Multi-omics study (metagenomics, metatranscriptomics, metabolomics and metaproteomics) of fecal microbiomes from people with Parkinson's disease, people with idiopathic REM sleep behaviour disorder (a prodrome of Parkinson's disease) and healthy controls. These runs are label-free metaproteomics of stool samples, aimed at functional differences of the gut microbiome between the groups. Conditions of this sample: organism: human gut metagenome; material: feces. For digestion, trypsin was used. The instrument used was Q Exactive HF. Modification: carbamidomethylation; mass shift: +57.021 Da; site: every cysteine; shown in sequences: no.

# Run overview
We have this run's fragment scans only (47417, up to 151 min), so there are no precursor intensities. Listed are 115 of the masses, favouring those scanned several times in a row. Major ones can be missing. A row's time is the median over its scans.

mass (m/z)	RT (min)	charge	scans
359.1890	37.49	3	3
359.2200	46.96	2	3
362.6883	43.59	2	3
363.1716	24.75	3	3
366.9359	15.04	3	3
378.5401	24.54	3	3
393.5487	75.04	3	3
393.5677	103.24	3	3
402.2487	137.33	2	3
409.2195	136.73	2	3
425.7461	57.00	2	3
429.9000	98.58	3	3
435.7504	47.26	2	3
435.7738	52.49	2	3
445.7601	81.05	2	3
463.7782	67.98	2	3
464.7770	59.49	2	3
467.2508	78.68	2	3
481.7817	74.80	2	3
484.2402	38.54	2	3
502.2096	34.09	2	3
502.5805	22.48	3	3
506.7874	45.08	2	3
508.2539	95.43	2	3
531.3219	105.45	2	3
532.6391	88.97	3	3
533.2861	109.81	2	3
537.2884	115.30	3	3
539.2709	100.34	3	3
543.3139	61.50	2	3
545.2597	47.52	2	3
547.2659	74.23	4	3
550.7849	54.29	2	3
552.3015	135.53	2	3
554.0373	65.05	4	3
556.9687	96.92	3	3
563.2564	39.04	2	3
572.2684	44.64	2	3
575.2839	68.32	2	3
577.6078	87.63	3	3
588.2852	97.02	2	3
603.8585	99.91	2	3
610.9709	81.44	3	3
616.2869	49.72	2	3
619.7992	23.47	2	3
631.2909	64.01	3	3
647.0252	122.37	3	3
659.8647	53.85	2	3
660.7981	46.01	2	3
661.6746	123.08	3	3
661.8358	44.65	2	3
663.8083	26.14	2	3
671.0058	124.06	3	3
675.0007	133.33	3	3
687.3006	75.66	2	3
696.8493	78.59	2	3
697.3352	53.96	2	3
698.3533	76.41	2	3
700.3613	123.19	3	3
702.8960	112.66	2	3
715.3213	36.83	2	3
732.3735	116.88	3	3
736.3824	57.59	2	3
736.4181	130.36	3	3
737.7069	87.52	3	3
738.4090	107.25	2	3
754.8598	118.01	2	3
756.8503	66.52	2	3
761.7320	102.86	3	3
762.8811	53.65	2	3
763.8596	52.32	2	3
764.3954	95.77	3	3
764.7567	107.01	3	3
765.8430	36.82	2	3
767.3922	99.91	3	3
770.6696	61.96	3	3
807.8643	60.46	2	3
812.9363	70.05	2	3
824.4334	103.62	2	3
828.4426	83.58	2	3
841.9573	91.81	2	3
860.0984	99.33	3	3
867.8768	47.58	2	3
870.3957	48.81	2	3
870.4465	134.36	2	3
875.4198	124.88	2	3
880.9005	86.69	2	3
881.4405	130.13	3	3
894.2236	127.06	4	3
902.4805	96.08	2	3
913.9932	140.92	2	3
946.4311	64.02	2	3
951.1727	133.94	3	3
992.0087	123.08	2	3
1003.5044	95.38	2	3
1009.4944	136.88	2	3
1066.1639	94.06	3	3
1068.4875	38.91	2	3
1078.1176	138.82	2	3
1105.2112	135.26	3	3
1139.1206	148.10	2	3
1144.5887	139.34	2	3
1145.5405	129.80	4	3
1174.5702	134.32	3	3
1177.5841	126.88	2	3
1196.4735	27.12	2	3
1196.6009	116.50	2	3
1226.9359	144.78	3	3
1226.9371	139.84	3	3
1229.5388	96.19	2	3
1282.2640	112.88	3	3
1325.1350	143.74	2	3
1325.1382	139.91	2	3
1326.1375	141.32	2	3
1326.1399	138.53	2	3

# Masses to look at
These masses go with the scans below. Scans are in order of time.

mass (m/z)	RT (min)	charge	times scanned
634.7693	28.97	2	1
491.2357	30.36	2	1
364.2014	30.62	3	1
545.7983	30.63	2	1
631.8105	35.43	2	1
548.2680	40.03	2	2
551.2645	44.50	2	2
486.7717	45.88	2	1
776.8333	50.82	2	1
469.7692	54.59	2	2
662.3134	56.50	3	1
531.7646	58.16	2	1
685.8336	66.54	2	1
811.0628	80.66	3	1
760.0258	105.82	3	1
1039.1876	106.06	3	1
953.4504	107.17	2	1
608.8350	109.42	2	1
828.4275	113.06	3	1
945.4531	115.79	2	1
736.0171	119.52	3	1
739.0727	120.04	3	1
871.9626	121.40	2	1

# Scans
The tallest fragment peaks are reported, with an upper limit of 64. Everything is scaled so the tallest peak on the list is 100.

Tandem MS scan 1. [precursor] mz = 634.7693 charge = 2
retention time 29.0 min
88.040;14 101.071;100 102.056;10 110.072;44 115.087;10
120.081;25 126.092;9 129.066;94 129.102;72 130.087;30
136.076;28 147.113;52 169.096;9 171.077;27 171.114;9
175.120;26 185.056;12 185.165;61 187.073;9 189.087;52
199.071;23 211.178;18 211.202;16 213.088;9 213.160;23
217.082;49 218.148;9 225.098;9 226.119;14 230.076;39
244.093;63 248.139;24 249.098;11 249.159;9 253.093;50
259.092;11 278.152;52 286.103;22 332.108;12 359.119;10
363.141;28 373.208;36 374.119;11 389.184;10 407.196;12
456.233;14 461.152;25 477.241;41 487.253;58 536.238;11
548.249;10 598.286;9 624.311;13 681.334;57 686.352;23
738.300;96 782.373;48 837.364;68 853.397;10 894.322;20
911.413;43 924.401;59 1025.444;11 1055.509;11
Assigned peaks:
147.113: y1
278.152: y2
407.196: y3
536.238: y4
738.300: y6
837.364: y7
924.401: y8
1025.444: y9
129.066: b2
244.093: b3
129.102: y1-H2O
130.087: y1-NH3
389.184: y3-H2O
101.071: a2
332.108: internal SDE
374.119: internal DEE
461.152: internal SDEE
88.040: immonium D
102.056: immonium E
Best match: GADTSVSDEEMK
Chance of being right: 99%

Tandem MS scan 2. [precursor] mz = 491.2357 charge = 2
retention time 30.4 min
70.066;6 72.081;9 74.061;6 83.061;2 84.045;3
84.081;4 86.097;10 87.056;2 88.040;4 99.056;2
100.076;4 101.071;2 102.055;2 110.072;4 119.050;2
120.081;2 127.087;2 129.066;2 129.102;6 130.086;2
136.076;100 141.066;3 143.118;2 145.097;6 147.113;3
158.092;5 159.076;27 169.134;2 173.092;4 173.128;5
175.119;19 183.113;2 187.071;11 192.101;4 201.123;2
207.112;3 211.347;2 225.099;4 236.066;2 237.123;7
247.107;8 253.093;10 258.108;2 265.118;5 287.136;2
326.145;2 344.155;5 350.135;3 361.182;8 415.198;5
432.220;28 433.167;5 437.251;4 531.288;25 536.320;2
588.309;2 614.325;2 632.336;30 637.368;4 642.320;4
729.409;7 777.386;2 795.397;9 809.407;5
Assigned peaks:
175.119: y1
361.182: y3
432.220: y4
531.288: y5
632.336: y6
795.397: y7
187.071: b2
350.135: b3
158.092: y1-NH3
287.136: y2-NH3
344.155: y3-NH3
415.198: y4-NH3
614.325: y6-H2O
777.386: y7-H2O
433.167: b4-H2O
88.040: a1
159.076: a2
101.071: internal AG-CO
129.066: internal AG
173.128: internal TV-CO
183.113: internal TV-H2O
201.123: internal TV
237.123: internal YT-CO
247.107: internal YT-H2O
258.108: internal AGE
265.118: internal YT
72.081: immonium V
74.061: immonium T
84.045: immonium E-H2O
102.055: immonium E
136.076: immonium Y
Best match: DAYTVAGER
Chance of being right: 99%

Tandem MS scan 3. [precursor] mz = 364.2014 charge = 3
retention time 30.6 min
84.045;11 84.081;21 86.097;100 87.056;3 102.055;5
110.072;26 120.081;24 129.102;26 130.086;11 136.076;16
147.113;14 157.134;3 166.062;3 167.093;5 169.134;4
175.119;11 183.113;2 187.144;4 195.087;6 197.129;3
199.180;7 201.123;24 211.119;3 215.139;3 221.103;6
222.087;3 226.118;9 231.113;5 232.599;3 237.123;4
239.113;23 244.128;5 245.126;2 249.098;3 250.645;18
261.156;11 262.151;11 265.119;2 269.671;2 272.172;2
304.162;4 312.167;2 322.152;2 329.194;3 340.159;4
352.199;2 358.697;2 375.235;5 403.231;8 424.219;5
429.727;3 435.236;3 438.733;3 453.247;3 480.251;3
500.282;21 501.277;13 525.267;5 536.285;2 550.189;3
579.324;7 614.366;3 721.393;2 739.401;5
Assigned peaks:
147.113: y1
261.156: y2
424.219: y3
525.267: y4
739.401: y6
438.733: y7 2+
215.139: b2
352.199: b3
453.247: b4
129.102: y1-H2O
130.086: y1-NH3
244.128: y2-NH3
721.393: y6-H2O
429.727: y7-H2O 2+
480.251: y8-H2O 2+
197.129: b2-H2O
435.236: b4-H2O
187.144: a2
211.119: internal TH-CO
221.103: internal TH-H2O
237.123: internal TY-CO
239.113: internal TH
265.119: internal TY
84.081: immonium K-NH3
86.097: immonium L/I
87.056: immonium N
110.072: immonium H
136.076: immonium Y
Best match: LTHTLTYNK
Chance of being right: 99%

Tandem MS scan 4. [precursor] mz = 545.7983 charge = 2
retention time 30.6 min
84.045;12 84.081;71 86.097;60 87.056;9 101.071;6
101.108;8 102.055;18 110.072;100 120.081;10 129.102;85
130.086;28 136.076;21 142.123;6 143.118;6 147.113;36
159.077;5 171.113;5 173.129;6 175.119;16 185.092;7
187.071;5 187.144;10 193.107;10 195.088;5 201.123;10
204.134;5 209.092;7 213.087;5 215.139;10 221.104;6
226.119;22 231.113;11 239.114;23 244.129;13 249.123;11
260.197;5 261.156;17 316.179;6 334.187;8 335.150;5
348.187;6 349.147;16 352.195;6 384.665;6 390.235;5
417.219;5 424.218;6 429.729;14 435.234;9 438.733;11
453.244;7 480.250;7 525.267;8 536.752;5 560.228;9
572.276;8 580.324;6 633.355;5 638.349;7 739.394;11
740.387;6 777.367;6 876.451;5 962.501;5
Same neutral mass as scan 3, at another charge and at about the same time. The peaks in common include that scan's b3, b4, y1, y2, y3, y4, y6 and y7 2+.
Assigned peaks:
147.113: y1
261.156: y2
424.218: y3
525.267: y4
638.349: y5
739.394: y6
876.451: y7
438.733: y7 2+
215.139: b2
352.195: b3
453.244: b4
334.187: b6 2+
129.102: y1-H2O
130.086: y1-NH3
244.129: y2-NH3
429.729: y7-H2O 2+
480.250: y8-H2O 2+
435.234: b4-H2O
187.144: a2
221.104: internal TH-H2O
239.114: internal TH
84.081: immonium K-NH3
86.097: immonium L/I
87.056: immonium N
101.108: immonium K
110.072: immonium H
136.076: immonium Y
Best match: LTHTLTYNK
Chance of being right: 99%

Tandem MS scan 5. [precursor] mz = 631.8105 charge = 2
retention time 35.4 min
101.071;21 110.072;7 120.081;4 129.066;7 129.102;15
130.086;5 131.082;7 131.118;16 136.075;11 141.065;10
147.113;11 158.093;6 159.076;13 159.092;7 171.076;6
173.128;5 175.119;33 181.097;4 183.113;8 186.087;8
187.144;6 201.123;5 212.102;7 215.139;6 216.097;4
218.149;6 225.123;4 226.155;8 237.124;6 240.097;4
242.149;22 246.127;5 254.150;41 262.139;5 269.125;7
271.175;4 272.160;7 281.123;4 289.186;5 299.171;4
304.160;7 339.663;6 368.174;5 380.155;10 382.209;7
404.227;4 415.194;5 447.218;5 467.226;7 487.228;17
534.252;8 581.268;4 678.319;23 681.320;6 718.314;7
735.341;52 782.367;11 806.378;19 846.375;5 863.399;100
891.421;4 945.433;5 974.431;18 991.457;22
Assigned peaks:
175.119: y1
304.160: y2
467.226: y3
581.268: y4
678.319: y5
735.341: y6
368.174: y6 2+
806.378: y7
863.399: y8
991.457: y9
159.076: b2
272.160: b3
158.093: y1-NH3
718.314: y6-NH3
846.375: y8-NH3
974.431: y9-NH3
487.228: y9-H2O 2+
141.065: b2-H2O
254.150: b3-H2O
382.209: b4-H2O
131.082: a2
129.066: internal GA
186.087: internal QG
187.144: internal TL-CO
212.102: internal PN
215.139: internal TL
242.149: internal LQ
269.125: internal GPN
299.171: internal LQG
101.071: immonium Q
136.075: immonium Y
Best match: GTLQGAGPNYER
Chance of being right: 99%

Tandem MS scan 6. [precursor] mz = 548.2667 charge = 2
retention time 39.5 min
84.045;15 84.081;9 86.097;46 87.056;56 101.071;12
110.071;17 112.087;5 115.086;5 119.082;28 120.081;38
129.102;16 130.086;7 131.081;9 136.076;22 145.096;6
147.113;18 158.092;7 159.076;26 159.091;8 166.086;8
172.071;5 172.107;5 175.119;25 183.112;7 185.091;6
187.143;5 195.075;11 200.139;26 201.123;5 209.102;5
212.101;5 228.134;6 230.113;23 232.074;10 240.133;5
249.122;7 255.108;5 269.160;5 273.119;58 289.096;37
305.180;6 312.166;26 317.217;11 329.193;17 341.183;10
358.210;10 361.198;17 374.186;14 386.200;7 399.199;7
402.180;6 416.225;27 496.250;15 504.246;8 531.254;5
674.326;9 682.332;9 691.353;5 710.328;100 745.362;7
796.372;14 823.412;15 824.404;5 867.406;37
Assigned peaks:
175.119: y1
329.193: y3
416.225: y4
710.328: y6
823.412: y7
159.076: b2
273.119: b3
386.200: b4
158.092: y1-NH3
312.166: y3-NH3
399.199: y4-NH3
255.108: b3-H2O
531.254: b5-H2O
131.081: a2
358.210: a4
86.097: immonium L/I
87.056: immonium N
112.087: immonium R-NH3
136.076: immonium Y
Best match: TGNIYMSPGR
Chance of being right: 99%

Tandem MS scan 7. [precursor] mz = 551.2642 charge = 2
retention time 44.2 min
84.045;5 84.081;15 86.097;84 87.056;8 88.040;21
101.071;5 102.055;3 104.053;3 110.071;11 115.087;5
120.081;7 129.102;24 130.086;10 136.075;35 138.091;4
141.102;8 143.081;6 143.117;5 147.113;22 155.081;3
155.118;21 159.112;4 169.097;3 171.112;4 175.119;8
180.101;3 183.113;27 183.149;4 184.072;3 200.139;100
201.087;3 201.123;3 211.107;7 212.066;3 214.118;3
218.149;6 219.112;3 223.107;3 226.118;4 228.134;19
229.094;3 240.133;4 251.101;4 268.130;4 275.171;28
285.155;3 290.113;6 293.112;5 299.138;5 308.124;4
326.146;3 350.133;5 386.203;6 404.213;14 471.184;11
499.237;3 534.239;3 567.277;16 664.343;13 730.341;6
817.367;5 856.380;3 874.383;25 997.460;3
Assigned peaks:
147.113: y1
218.149: y2
275.171: y3
404.213: y4
567.277: y5
730.341: y6
817.367: y7
228.134: b2
285.155: b3
129.102: y1-H2O
130.086: y1-NH3
201.123: y2-NH3
386.203: y4-H2O
856.380: y8-H2O
211.107: b2-NH3
268.130: b3-NH3
87.056: a1
200.139: a2
143.117: internal LG-CO
171.112: internal LG
223.107: internal SY-CO
251.101: internal SY
290.113: internal GSY-H2O
293.112: internal YE
308.124: internal GSY
350.133: internal YEG
471.184: internal GSYY
84.045: immonium E-H2O
84.081: immonium K-NH3
86.097: immonium L/I
102.055: immonium E
136.075: immonium Y
Best match: NLGSYYEGAK
Chance of being right: 99%

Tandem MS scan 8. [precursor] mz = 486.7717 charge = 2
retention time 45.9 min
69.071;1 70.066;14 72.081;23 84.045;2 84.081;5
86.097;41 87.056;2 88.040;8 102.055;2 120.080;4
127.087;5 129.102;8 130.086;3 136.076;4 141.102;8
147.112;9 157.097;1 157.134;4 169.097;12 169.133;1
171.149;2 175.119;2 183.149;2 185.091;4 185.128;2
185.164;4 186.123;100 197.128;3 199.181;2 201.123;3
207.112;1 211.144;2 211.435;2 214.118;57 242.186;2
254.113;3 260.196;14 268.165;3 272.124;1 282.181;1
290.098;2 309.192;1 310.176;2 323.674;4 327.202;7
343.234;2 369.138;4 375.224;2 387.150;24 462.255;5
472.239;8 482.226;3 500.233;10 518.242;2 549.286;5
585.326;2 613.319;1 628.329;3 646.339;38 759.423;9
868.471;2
Assigned peaks:
147.112: y1
260.196: y2
375.224: y3
462.255: y4
549.286: y5
646.339: y6
323.674: y6 2+
759.423: y7
214.118: b2
327.202: b3
129.102: y1-H2O
130.086: y1-NH3
242.186: y2-H2O
628.329: y6-H2O
309.192: b3-H2O
310.176: b3-NH3
87.056: a1
186.123: a2
157.097: internal PS-CO
183.149: internal IP-CO
185.091: internal PS
211.144: internal IP
254.113: internal PSS-H2O
272.124: internal PSS
290.098: internal SSD
387.150: internal PSSD
500.233: internal PSSDL
70.066: immonium P
72.081: immonium V
84.081: immonium K-NH3
86.097: immonium L/I
88.040: immonium D
Best match: NVIPSSDLK
Chance of being right: 99%

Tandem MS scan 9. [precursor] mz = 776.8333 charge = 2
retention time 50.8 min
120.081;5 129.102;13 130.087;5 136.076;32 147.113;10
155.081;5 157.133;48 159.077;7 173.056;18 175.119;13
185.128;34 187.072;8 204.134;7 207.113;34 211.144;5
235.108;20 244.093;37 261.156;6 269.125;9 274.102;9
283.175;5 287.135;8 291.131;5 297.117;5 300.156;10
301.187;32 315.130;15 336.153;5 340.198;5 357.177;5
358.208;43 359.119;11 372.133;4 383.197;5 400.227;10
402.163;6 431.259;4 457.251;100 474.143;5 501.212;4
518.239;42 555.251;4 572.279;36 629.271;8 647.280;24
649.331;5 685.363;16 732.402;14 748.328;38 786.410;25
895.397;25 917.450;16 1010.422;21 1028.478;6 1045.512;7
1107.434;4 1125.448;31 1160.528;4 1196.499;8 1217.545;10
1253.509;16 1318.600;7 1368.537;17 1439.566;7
Assigned peaks:
147.113: y1
204.134: y2
301.187: y3
358.208: y4
518.239: y5
647.280: y6
748.328: y7
895.397: y8
1010.422: y9
1125.448: y10
1196.499: y11
1253.509: y12
1368.537: y13
1439.566: y14
185.128: b2
300.156: b3
357.177: b4
129.102: y1-H2O
130.087: y1-NH3
283.175: y3-H2O
340.198: y4-H2O
501.212: y5-NH3
629.271: y6-H2O
1107.434: y10-H2O
157.133: a2
155.081: internal GP
159.077: internal AD-CO
173.056: internal DG
187.072: internal AD
244.093: internal ADG
315.130: internal ADGA
359.119: internal DGAD
372.133: internal CGPG
120.081: immonium F
Best match: IADGADDFTECGPGK
Chance of being right: 99%

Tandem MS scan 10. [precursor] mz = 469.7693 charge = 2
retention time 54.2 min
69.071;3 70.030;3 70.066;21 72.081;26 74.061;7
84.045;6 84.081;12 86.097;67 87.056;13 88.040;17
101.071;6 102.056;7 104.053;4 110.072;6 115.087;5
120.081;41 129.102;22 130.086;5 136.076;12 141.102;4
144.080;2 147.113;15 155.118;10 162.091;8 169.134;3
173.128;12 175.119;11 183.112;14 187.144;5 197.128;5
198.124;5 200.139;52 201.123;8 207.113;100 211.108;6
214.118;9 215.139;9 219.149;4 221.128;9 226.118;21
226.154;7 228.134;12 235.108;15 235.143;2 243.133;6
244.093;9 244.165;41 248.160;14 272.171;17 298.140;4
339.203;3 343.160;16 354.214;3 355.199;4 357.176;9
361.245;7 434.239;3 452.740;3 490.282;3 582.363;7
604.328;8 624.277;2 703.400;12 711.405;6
Assigned peaks:
147.113: y1
244.165: y2
235.143: y4 2+
582.363: y5
711.405: y6
228.134: b2
357.176: b3
129.102: y1-H2O
130.086: y1-NH3
226.154: y2-H2O
354.214: y3-H2O
355.199: y3-NH3
211.108: b2-NH3
87.056: a1
200.139: a2
339.203: internal LPQ
70.066: immonium P
84.045: immonium E-H2O
84.081: immonium K-NH3
86.097: immonium L/I
101.071: immonium Q
102.056: immonium E
Best match: NLELPQPK
Chance of being right: 75%

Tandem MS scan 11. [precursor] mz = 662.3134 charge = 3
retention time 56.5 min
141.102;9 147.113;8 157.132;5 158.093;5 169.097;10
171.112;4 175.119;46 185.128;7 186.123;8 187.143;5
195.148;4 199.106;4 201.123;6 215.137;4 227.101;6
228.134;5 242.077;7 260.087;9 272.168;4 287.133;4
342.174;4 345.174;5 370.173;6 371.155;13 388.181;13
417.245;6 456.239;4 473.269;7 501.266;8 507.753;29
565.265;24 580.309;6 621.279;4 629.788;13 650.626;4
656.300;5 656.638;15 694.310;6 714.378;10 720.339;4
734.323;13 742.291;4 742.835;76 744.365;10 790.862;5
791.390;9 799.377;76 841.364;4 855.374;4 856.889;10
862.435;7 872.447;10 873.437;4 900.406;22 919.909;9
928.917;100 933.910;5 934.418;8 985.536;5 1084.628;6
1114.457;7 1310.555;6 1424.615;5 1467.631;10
Assigned peaks:
175.119: y1
417.245: y3
580.309: y4
507.753: y7 2+
565.265: y8 2+
629.788: y9 2+
694.310: y10 2+
742.835: y11 2+
799.377: y12 2+
856.889: y13 2+
900.406: y14 2+
928.917: y15 2+
186.123: b2
388.181: b4
501.266: b5
158.093: y1-NH3
287.133: y2-NH3
841.364: y6-NH3
621.279: y9-NH3 2+
1467.631: y11-NH3
734.323: y11-NH3 2+
790.862: y12-NH3 2+
919.909: y15-H2O 2+
169.097: b2-NH3
370.173: b4-H2O
371.155: b4-NH3
473.269: a5
656.638: p-NH3 3+
199.106: internal PE-CO
227.101: internal PE
242.077: internal GSD-H2O
260.087: internal GSD
Best match: KGSDIPEEDRDYYLER
Chance of being right: 99%

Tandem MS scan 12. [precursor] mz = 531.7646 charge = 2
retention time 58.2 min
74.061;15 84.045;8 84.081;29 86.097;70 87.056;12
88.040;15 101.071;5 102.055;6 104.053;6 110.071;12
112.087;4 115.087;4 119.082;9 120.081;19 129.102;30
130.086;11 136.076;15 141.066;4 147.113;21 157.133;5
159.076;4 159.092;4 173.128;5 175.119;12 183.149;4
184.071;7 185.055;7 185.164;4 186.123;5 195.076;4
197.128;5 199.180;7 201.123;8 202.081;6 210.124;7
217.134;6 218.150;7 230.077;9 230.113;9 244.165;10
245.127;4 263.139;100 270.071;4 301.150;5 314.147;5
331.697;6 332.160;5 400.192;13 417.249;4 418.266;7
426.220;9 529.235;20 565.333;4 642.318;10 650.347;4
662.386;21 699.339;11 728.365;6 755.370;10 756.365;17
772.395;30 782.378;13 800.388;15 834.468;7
Assigned peaks:
263.139: y2
400.192: b3
529.235: b4
642.318: b5
699.339: b6
800.388: b7
245.127: y2-H2O
782.378: b7-H2O
772.395: a7
74.061: immonium T
84.045: immonium E-H2O
86.097: immonium L/I
88.040: immonium D
101.071: immonium Q
102.055: immonium E
112.087: immonium R-NH3
120.081: immonium F
Best match: RQDEIGTPF
Chance of being right: 98%

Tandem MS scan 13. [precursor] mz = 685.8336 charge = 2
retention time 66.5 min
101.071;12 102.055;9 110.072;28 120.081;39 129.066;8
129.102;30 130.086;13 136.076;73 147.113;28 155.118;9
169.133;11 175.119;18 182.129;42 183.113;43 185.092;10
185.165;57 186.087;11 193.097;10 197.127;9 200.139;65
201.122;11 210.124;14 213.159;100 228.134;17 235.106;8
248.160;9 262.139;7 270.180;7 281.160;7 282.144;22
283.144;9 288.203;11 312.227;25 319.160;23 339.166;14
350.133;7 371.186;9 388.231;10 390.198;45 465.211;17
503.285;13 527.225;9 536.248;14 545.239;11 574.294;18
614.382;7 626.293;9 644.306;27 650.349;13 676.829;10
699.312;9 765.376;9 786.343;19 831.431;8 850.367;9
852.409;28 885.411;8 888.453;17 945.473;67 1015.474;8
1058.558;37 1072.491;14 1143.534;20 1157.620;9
Assigned peaks:
147.113: y1
262.139: y2
319.160: y3
390.198: y4
503.285: y5
650.349: y6
765.376: y7
852.409: y8
1015.474: y9
1072.491: y10
1143.534: y11
228.134: b2
129.102: y1-H2O
130.086: y1-NH3
210.124: b2-H2O
281.160: b3-H2O
282.144: b3-NH3
339.166: b4-NH3
850.367: b8-H2O
101.071: a1
200.139: a2
676.829: p-H2O 2+
350.133: internal SDF
120.081: immonium F
136.076: immonium Y
Best match: QVAGYSDFIAGDK
Chance of being right: 99%
Probable second peptide in the scan: VLVLGGGTVGEAAAR, 2+, precursor 685.39. Ions: y1 175.119, b2 213.159, b3 312.227, y4 388.231, y6 574.294, y9 831.431, y10 888.453, y11 945.473, y12 1058.558, y13 1157.620

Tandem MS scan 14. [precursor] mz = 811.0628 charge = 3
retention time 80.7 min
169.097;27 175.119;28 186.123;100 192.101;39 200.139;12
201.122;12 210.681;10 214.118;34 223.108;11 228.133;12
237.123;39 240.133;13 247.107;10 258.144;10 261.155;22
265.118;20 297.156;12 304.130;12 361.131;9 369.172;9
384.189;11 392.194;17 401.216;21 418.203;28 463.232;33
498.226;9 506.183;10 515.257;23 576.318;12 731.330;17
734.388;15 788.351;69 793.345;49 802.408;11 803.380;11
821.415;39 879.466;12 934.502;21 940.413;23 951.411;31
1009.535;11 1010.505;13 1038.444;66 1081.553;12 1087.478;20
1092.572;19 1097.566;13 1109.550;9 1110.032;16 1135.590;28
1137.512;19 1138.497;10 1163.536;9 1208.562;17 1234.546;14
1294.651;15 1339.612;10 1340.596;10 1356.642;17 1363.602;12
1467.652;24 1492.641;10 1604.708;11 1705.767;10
Assigned peaks:
175.119: y1
401.216: y3
515.257: y4
731.330: y6
788.351: y7
951.411: y8
1038.444: y9
1137.512: y10
1208.562: y11
1467.652: y14
1604.708: y15
1705.767: y16
214.118: b2
1092.572: b11
1294.651: b13
384.189: y3-NH3
498.226: y4-NH3
297.156: b3-H2O
369.172: b4-NH3
186.123: a2
200.139: internal LN-CO
201.122: internal VT
228.133: internal LN
240.133: internal AVS-H2O
258.144: internal AVS
Best match: NVTALNITHGAMAVSYGSENPER
Chance of being right: 99%

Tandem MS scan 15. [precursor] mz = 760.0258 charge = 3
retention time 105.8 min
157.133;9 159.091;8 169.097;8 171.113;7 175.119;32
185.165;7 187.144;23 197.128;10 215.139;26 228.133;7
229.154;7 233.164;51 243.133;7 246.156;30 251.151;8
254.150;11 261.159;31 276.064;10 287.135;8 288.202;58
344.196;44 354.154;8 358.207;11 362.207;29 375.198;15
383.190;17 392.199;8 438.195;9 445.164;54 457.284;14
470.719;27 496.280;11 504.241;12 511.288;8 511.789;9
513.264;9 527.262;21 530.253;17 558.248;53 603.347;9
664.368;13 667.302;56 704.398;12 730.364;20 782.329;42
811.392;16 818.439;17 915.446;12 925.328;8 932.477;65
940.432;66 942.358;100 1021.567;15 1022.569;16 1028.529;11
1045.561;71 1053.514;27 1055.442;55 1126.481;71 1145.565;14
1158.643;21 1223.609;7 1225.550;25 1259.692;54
Assigned peaks:
175.119: y1
246.156: y2
375.198: y3
504.241: y4
667.302: y5
782.329: y6
942.358: y7
1055.442: y8
1126.481: y9
1225.550: y10
445.164: b3
558.248: b4
811.392: b7
940.432: b8
470.719: b8 2+
1053.514: b9
527.262: b9 2+
925.328: y7-NH3
530.253: a4
171.113: internal VA
215.139: internal EI-CO
243.133: internal EI
251.151: internal HI
254.150: internal PGV
276.064: internal CD
383.190: internal PGVE
Best match: FCHIPGVEIVALCDYEEAR
Chance of being right: 99%

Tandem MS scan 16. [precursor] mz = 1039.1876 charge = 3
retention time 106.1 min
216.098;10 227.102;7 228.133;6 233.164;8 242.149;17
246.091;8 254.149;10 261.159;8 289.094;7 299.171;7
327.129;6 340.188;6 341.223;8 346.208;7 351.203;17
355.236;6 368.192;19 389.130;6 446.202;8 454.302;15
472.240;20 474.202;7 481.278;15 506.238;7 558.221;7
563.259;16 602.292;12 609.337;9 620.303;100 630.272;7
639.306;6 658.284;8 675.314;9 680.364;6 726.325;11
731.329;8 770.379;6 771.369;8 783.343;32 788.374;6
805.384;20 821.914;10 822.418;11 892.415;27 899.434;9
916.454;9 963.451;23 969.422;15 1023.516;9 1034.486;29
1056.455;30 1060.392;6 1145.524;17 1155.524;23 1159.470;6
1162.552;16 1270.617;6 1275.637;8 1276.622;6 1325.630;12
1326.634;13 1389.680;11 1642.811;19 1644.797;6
Assigned peaks:
351.203: y3
620.303: y6
805.384: y8
892.415: y9
963.451: y10
1034.486: y11
1162.552: y12
1275.637: y13
1389.680: y14
1642.811: y17
821.914: y17 2+
246.091: b2
675.314: b6
916.454: b9
602.292: y6-H2O
731.329: y7-NH3
1145.524: y12-NH3
658.284: b6-NH3
770.379: b7-H2O
771.369: b7-NH3
899.434: b9-NH3
216.098: internal NT
228.133: internal QV
242.149: internal LQ
254.149: internal PGV
327.129: internal PGDG
355.236: internal LGAL
368.192: internal PGVN
474.202: internal PGDGF
481.278: internal PGVNI
609.337: internal PGVNIQ
822.418: y17 2+ 13C
Best match: MNTTQVLGALQSQTPGVNIQAASGQPGDGFK
Chance of being right: 90%

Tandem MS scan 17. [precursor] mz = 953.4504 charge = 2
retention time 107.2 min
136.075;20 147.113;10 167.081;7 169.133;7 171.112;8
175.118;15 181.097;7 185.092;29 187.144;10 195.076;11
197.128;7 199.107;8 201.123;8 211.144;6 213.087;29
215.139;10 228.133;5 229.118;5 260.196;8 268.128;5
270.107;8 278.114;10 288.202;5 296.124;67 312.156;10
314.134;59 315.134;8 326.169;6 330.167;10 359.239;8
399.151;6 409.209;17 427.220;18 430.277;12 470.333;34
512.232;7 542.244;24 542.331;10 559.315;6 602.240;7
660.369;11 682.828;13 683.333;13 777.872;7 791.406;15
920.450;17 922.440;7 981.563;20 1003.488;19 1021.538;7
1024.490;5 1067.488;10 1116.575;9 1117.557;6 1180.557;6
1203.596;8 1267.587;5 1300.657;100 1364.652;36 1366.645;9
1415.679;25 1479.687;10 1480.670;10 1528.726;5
Assigned peaks:
175.118: y1
288.202: y2
359.239: y3
430.277: y4
559.315: y5
660.369: y6
791.406: y7
920.450: y8
1067.488: y9
1180.557: y10
1267.587: y11
1364.652: y12
682.828: y12 2+
1479.687: y13
213.087: b2
314.134: b3
427.220: b4
542.244: b5
1003.488: y9-CH4SO
1116.575: y10-CH4SO
1203.596: y11-CH4SO
1300.657: y12-CH4SO
1415.679: y13-CH4SO
195.076: b2-H2O
296.124: b3-H2O
409.209: b4-H2O
185.092: a2
171.112: internal PT-CO
181.097: internal PT-H2O
187.144: internal TL-CO
197.128: internal TL-H2O
199.107: internal PT
201.123: internal SL
215.139: internal TL
229.118: internal LD
312.156: internal TLD-H2O
326.169: internal LDP
330.167: internal TLD
683.333: y12 2+ 13C
Best match: DPTLDPSLM[+15.9949]EMTEAALR
Chance of being right: 99%

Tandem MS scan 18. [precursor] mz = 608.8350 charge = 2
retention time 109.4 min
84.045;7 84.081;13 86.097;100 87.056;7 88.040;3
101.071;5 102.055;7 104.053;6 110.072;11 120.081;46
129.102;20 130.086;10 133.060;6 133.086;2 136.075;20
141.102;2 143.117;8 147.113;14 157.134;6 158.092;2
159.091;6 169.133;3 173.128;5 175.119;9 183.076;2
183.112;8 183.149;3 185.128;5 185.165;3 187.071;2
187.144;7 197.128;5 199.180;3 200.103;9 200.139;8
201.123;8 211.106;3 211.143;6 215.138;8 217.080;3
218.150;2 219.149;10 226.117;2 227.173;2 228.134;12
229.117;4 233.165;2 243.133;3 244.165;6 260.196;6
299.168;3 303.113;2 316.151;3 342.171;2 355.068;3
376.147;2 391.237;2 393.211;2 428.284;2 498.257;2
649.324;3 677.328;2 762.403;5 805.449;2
Assigned peaks:
147.113: y1
260.196: y2
391.237: y3
649.324: y5
762.403: y6
228.134: b2
342.171: b3
129.102: y1-H2O
130.086: y1-NH3
211.106: b2-NH3
200.139: a2
84.045: immonium E-H2O
84.081: immonium K-NH3
86.097: immonium L/I
87.056: immonium N
102.055: immonium E
104.053: immonium M
Best match: LNNLLEEMLK
Chance of being right: 90%

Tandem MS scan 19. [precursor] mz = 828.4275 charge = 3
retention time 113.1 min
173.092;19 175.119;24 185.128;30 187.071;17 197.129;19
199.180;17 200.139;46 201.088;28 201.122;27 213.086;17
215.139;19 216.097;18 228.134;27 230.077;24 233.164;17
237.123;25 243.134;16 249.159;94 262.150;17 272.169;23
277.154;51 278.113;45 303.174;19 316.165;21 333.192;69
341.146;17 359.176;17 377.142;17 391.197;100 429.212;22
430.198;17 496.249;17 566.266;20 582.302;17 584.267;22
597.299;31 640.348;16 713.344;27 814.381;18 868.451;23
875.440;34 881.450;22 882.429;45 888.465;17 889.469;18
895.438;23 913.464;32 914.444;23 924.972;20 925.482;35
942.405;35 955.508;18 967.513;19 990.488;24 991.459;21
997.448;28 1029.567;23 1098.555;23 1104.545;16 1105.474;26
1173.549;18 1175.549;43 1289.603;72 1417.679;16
Assigned peaks:
333.192: y2
496.249: y3
597.299: y4
882.429: y7
997.448: y8
875.440: y15 2+
924.972: y16 2+
990.488: y17 2+
277.154: b2
391.197: b3
582.302: b10 2+
316.165: y2-NH3
249.159: a2
Best match: IYNLMVSADRPLIN[+0.9840]GIDTYWK
Chance of being right: 99%

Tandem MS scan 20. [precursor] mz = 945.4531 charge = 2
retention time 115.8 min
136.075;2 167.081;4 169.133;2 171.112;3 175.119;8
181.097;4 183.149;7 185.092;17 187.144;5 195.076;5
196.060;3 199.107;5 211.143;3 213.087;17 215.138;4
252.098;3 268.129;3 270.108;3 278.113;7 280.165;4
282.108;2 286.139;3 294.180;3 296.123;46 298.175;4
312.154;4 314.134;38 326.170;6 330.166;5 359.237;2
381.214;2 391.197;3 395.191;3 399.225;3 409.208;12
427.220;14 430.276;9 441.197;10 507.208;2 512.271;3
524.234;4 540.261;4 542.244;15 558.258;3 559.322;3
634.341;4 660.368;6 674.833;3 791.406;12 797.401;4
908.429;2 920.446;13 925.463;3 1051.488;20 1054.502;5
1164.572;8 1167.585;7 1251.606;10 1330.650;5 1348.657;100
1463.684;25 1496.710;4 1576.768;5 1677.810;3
Relative to scan 17, this peptide measures about 15.99 Da lighter. Recurring here: that scan's b5, y1, y3, y4, y5, y6, y7 and y8. Moved by the same mass, divided by the ion's charge: scan 17's y9 to 1051.488, y10 to 1164.572, y11 to 1251.606, y12 to 1348.657, y12 2+ to 674.833.
Assigned peaks:
175.119: y1
359.237: y3
430.276: y4
559.322: y5
660.368: y6
791.406: y7
920.446: y8
1051.488: y9
1164.572: y10
1251.606: y11
1348.657: y12
674.833: y12 2+
1463.684: y13
1576.768: y14
1677.810: y15
213.087: b2
314.134: b3
427.220: b4
542.244: b5
1330.650: y12-H2O
195.076: b2-H2O
296.123: b3-H2O
409.208: b4-H2O
524.234: b5-H2O
185.092: a2
286.139: a3
399.225: a4
171.112: internal PT-CO
181.097: internal PT-H2O
187.144: internal TL-CO
199.107: internal PT
215.138: internal TL
280.165: internal PSL-H2O
298.175: internal PSL
312.154: internal TLD-H2O
326.170: internal LDP
330.166: internal TLD
558.258: internal PSLME
Best match: DPTLDPSLMEMTEAALR
Chance of being right: 99%
Probable second peptide in the scan: LAPLDDVLEQYGSELTK, 2+, precursor 945.99. Ions: y6 634.341, y7 797.401, y8 925.463, y9 1054.502, y10 1167.585, y13 1496.710

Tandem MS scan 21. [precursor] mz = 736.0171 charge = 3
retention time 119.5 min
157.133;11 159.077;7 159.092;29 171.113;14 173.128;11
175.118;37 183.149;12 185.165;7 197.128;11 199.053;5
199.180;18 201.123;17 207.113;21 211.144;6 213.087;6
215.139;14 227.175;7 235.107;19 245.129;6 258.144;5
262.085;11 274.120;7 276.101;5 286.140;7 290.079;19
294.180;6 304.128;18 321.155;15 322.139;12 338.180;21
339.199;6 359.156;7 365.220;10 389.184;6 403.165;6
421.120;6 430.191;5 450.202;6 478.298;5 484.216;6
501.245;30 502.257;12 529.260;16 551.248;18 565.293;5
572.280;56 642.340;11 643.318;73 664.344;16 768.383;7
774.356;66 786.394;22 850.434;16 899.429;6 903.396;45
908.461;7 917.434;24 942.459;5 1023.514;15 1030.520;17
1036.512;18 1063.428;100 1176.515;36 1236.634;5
Assigned peaks:
175.118: y1
338.180: y2
501.245: y3
572.280: y4
643.318: y5
774.356: y6
903.396: y7
1063.428: y8
1176.515: y9
359.156: b3
430.191: b4
529.260: b5
642.340: b6
786.394: b8
917.434: b9
1030.520: b10
321.155: y2-NH3
484.216: y3-NH3
768.383: b8-H2O
899.429: b9-H2O
171.113: internal AV
199.180: internal LI-CO
207.113: internal AY-CO
227.175: internal LI
235.107: internal AY
245.129: internal ML
258.144: internal IGS
262.085: internal CE-CO
274.120: internal IC
276.101: internal GSM
286.140: internal DAV
290.079: internal CE
389.184: internal IGSM
403.165: internal ICE
421.120: internal CEM
Best match: DKDAVIGSMLICEMAAYYR
Chance of being right: 99%

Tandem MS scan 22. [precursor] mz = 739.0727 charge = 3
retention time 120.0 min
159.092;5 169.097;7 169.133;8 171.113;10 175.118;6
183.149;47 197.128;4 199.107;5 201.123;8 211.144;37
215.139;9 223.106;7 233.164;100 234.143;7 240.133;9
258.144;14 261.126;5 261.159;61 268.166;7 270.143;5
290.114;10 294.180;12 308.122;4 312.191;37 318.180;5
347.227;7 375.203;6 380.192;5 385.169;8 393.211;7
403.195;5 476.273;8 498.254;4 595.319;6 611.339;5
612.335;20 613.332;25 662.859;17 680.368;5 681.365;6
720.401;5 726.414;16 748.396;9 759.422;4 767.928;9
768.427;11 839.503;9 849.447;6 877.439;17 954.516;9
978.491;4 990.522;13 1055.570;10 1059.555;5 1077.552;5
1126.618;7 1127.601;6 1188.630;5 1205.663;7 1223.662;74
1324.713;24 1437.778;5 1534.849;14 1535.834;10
Assigned peaks:
234.143: y2
347.227: y3
476.273: y4
613.332: y5
726.414: y6
839.503: y7
954.516: y8
1055.570: y9
1126.618: y10
1223.662: y11
612.335: y11 2+
1324.713: y12
662.859: y12 2+
1437.778: y13
1534.849: y14
767.928: y14 2+
849.447: y15 2+
261.159: b2
681.365: b6
595.319: y5-H2O
1205.663: y11-H2O
759.422: y14-NH3 2+
233.164: a2
169.097: internal PA
171.113: internal LG
183.149: internal PI-CO
197.128: internal IT-H2O
199.107: internal TP
201.123: internal LS
211.144: internal PI
215.139: internal IT
240.133: internal LGS-H2O
258.144: internal LGS
261.126: internal YP
270.143: internal TPA
290.114: internal GSY-H2O
294.180: internal PIT-H2O
308.122: internal GSY
312.191: internal PIT
318.180: internal FLG
380.192: internal LHE
385.169: internal PATD
498.254: internal PATDI
611.339: internal PATDIL
768.427: y14 2+ 13C
Best match: LFLGSYPITPATDILHELSK
Chance of being right: 99%

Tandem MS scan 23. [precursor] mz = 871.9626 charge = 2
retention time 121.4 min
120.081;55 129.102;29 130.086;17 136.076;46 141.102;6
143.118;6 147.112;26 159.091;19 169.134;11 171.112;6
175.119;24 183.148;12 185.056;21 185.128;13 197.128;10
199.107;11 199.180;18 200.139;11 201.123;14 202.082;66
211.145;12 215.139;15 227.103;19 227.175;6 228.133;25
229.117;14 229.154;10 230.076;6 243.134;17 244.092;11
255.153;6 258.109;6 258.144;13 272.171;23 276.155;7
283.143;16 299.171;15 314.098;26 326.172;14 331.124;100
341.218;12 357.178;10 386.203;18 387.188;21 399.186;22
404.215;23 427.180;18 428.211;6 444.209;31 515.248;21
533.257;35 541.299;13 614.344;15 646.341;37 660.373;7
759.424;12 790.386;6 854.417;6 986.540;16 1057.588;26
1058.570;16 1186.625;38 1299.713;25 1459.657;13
Assigned peaks:
147.112: y1
276.155: y2
404.215: y3
533.257: y4
646.341: y5
759.424: y6
1057.588: y9
1186.625: y10
1299.713: y11
202.082: b2
331.124: b3
444.209: b4
129.102: y1-H2O
130.086: y1-NH3
258.144: y2-H2O
386.203: y3-H2O
387.188: y3-NH3
515.248: y4-H2O
185.056: b2-NH3
314.098: b3-NH3
427.180: b4-NH3
185.128: internal AL
199.180: internal LL-CO
200.139: internal LN-CO
215.139: internal EL-CO
227.175: internal LL
228.133: internal LN
243.134: internal EL
244.092: internal NE
258.109: internal EQ
299.171: internal ALN
341.218: internal LNI
357.178: internal NEL
428.211: internal EALN
Best match: SNELLEALNILEQEK
Chance of being right: 99%

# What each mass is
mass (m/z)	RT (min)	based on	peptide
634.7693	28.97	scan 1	GADTSVSDEEMK
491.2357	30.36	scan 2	DAYTVAGER
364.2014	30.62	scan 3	LTHTLTYNK
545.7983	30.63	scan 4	LTHTLTYNK
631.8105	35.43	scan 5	GTLQGAGPNYER
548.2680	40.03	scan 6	TGNIYMSPGR
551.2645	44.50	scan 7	NLGSYYEGAK
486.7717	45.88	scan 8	NVIPSSDLK
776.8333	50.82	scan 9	IADGADDFTECGPGK
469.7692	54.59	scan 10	NLELPQPK (uncertain)
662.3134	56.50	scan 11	KGSDIPEEDRDYYLER
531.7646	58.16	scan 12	RQDEIGTPF
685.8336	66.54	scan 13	QVAGYSDFIAGDK
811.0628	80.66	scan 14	NVTALNITHGAMAVSYGSENPER
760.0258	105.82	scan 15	FCHIPGVEIVALCDYEEAR
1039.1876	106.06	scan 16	MNTTQVLGALQSQTPGVNIQAASGQPGDGFK
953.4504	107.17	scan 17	DPTLDPSLM[+15.9949]EMTEAALR
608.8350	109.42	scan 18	LNNLLEEMLK
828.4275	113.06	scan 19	IYNLMVSADRPLIN[+0.9840]GIDTYWK
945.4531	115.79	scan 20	DPTLDPSLMEMTEAALR
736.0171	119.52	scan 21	DKDAVIGSMLICEMAAYYR
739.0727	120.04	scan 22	LFLGSYPITPATDILHELSK
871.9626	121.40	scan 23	SNELLEALNILEQEK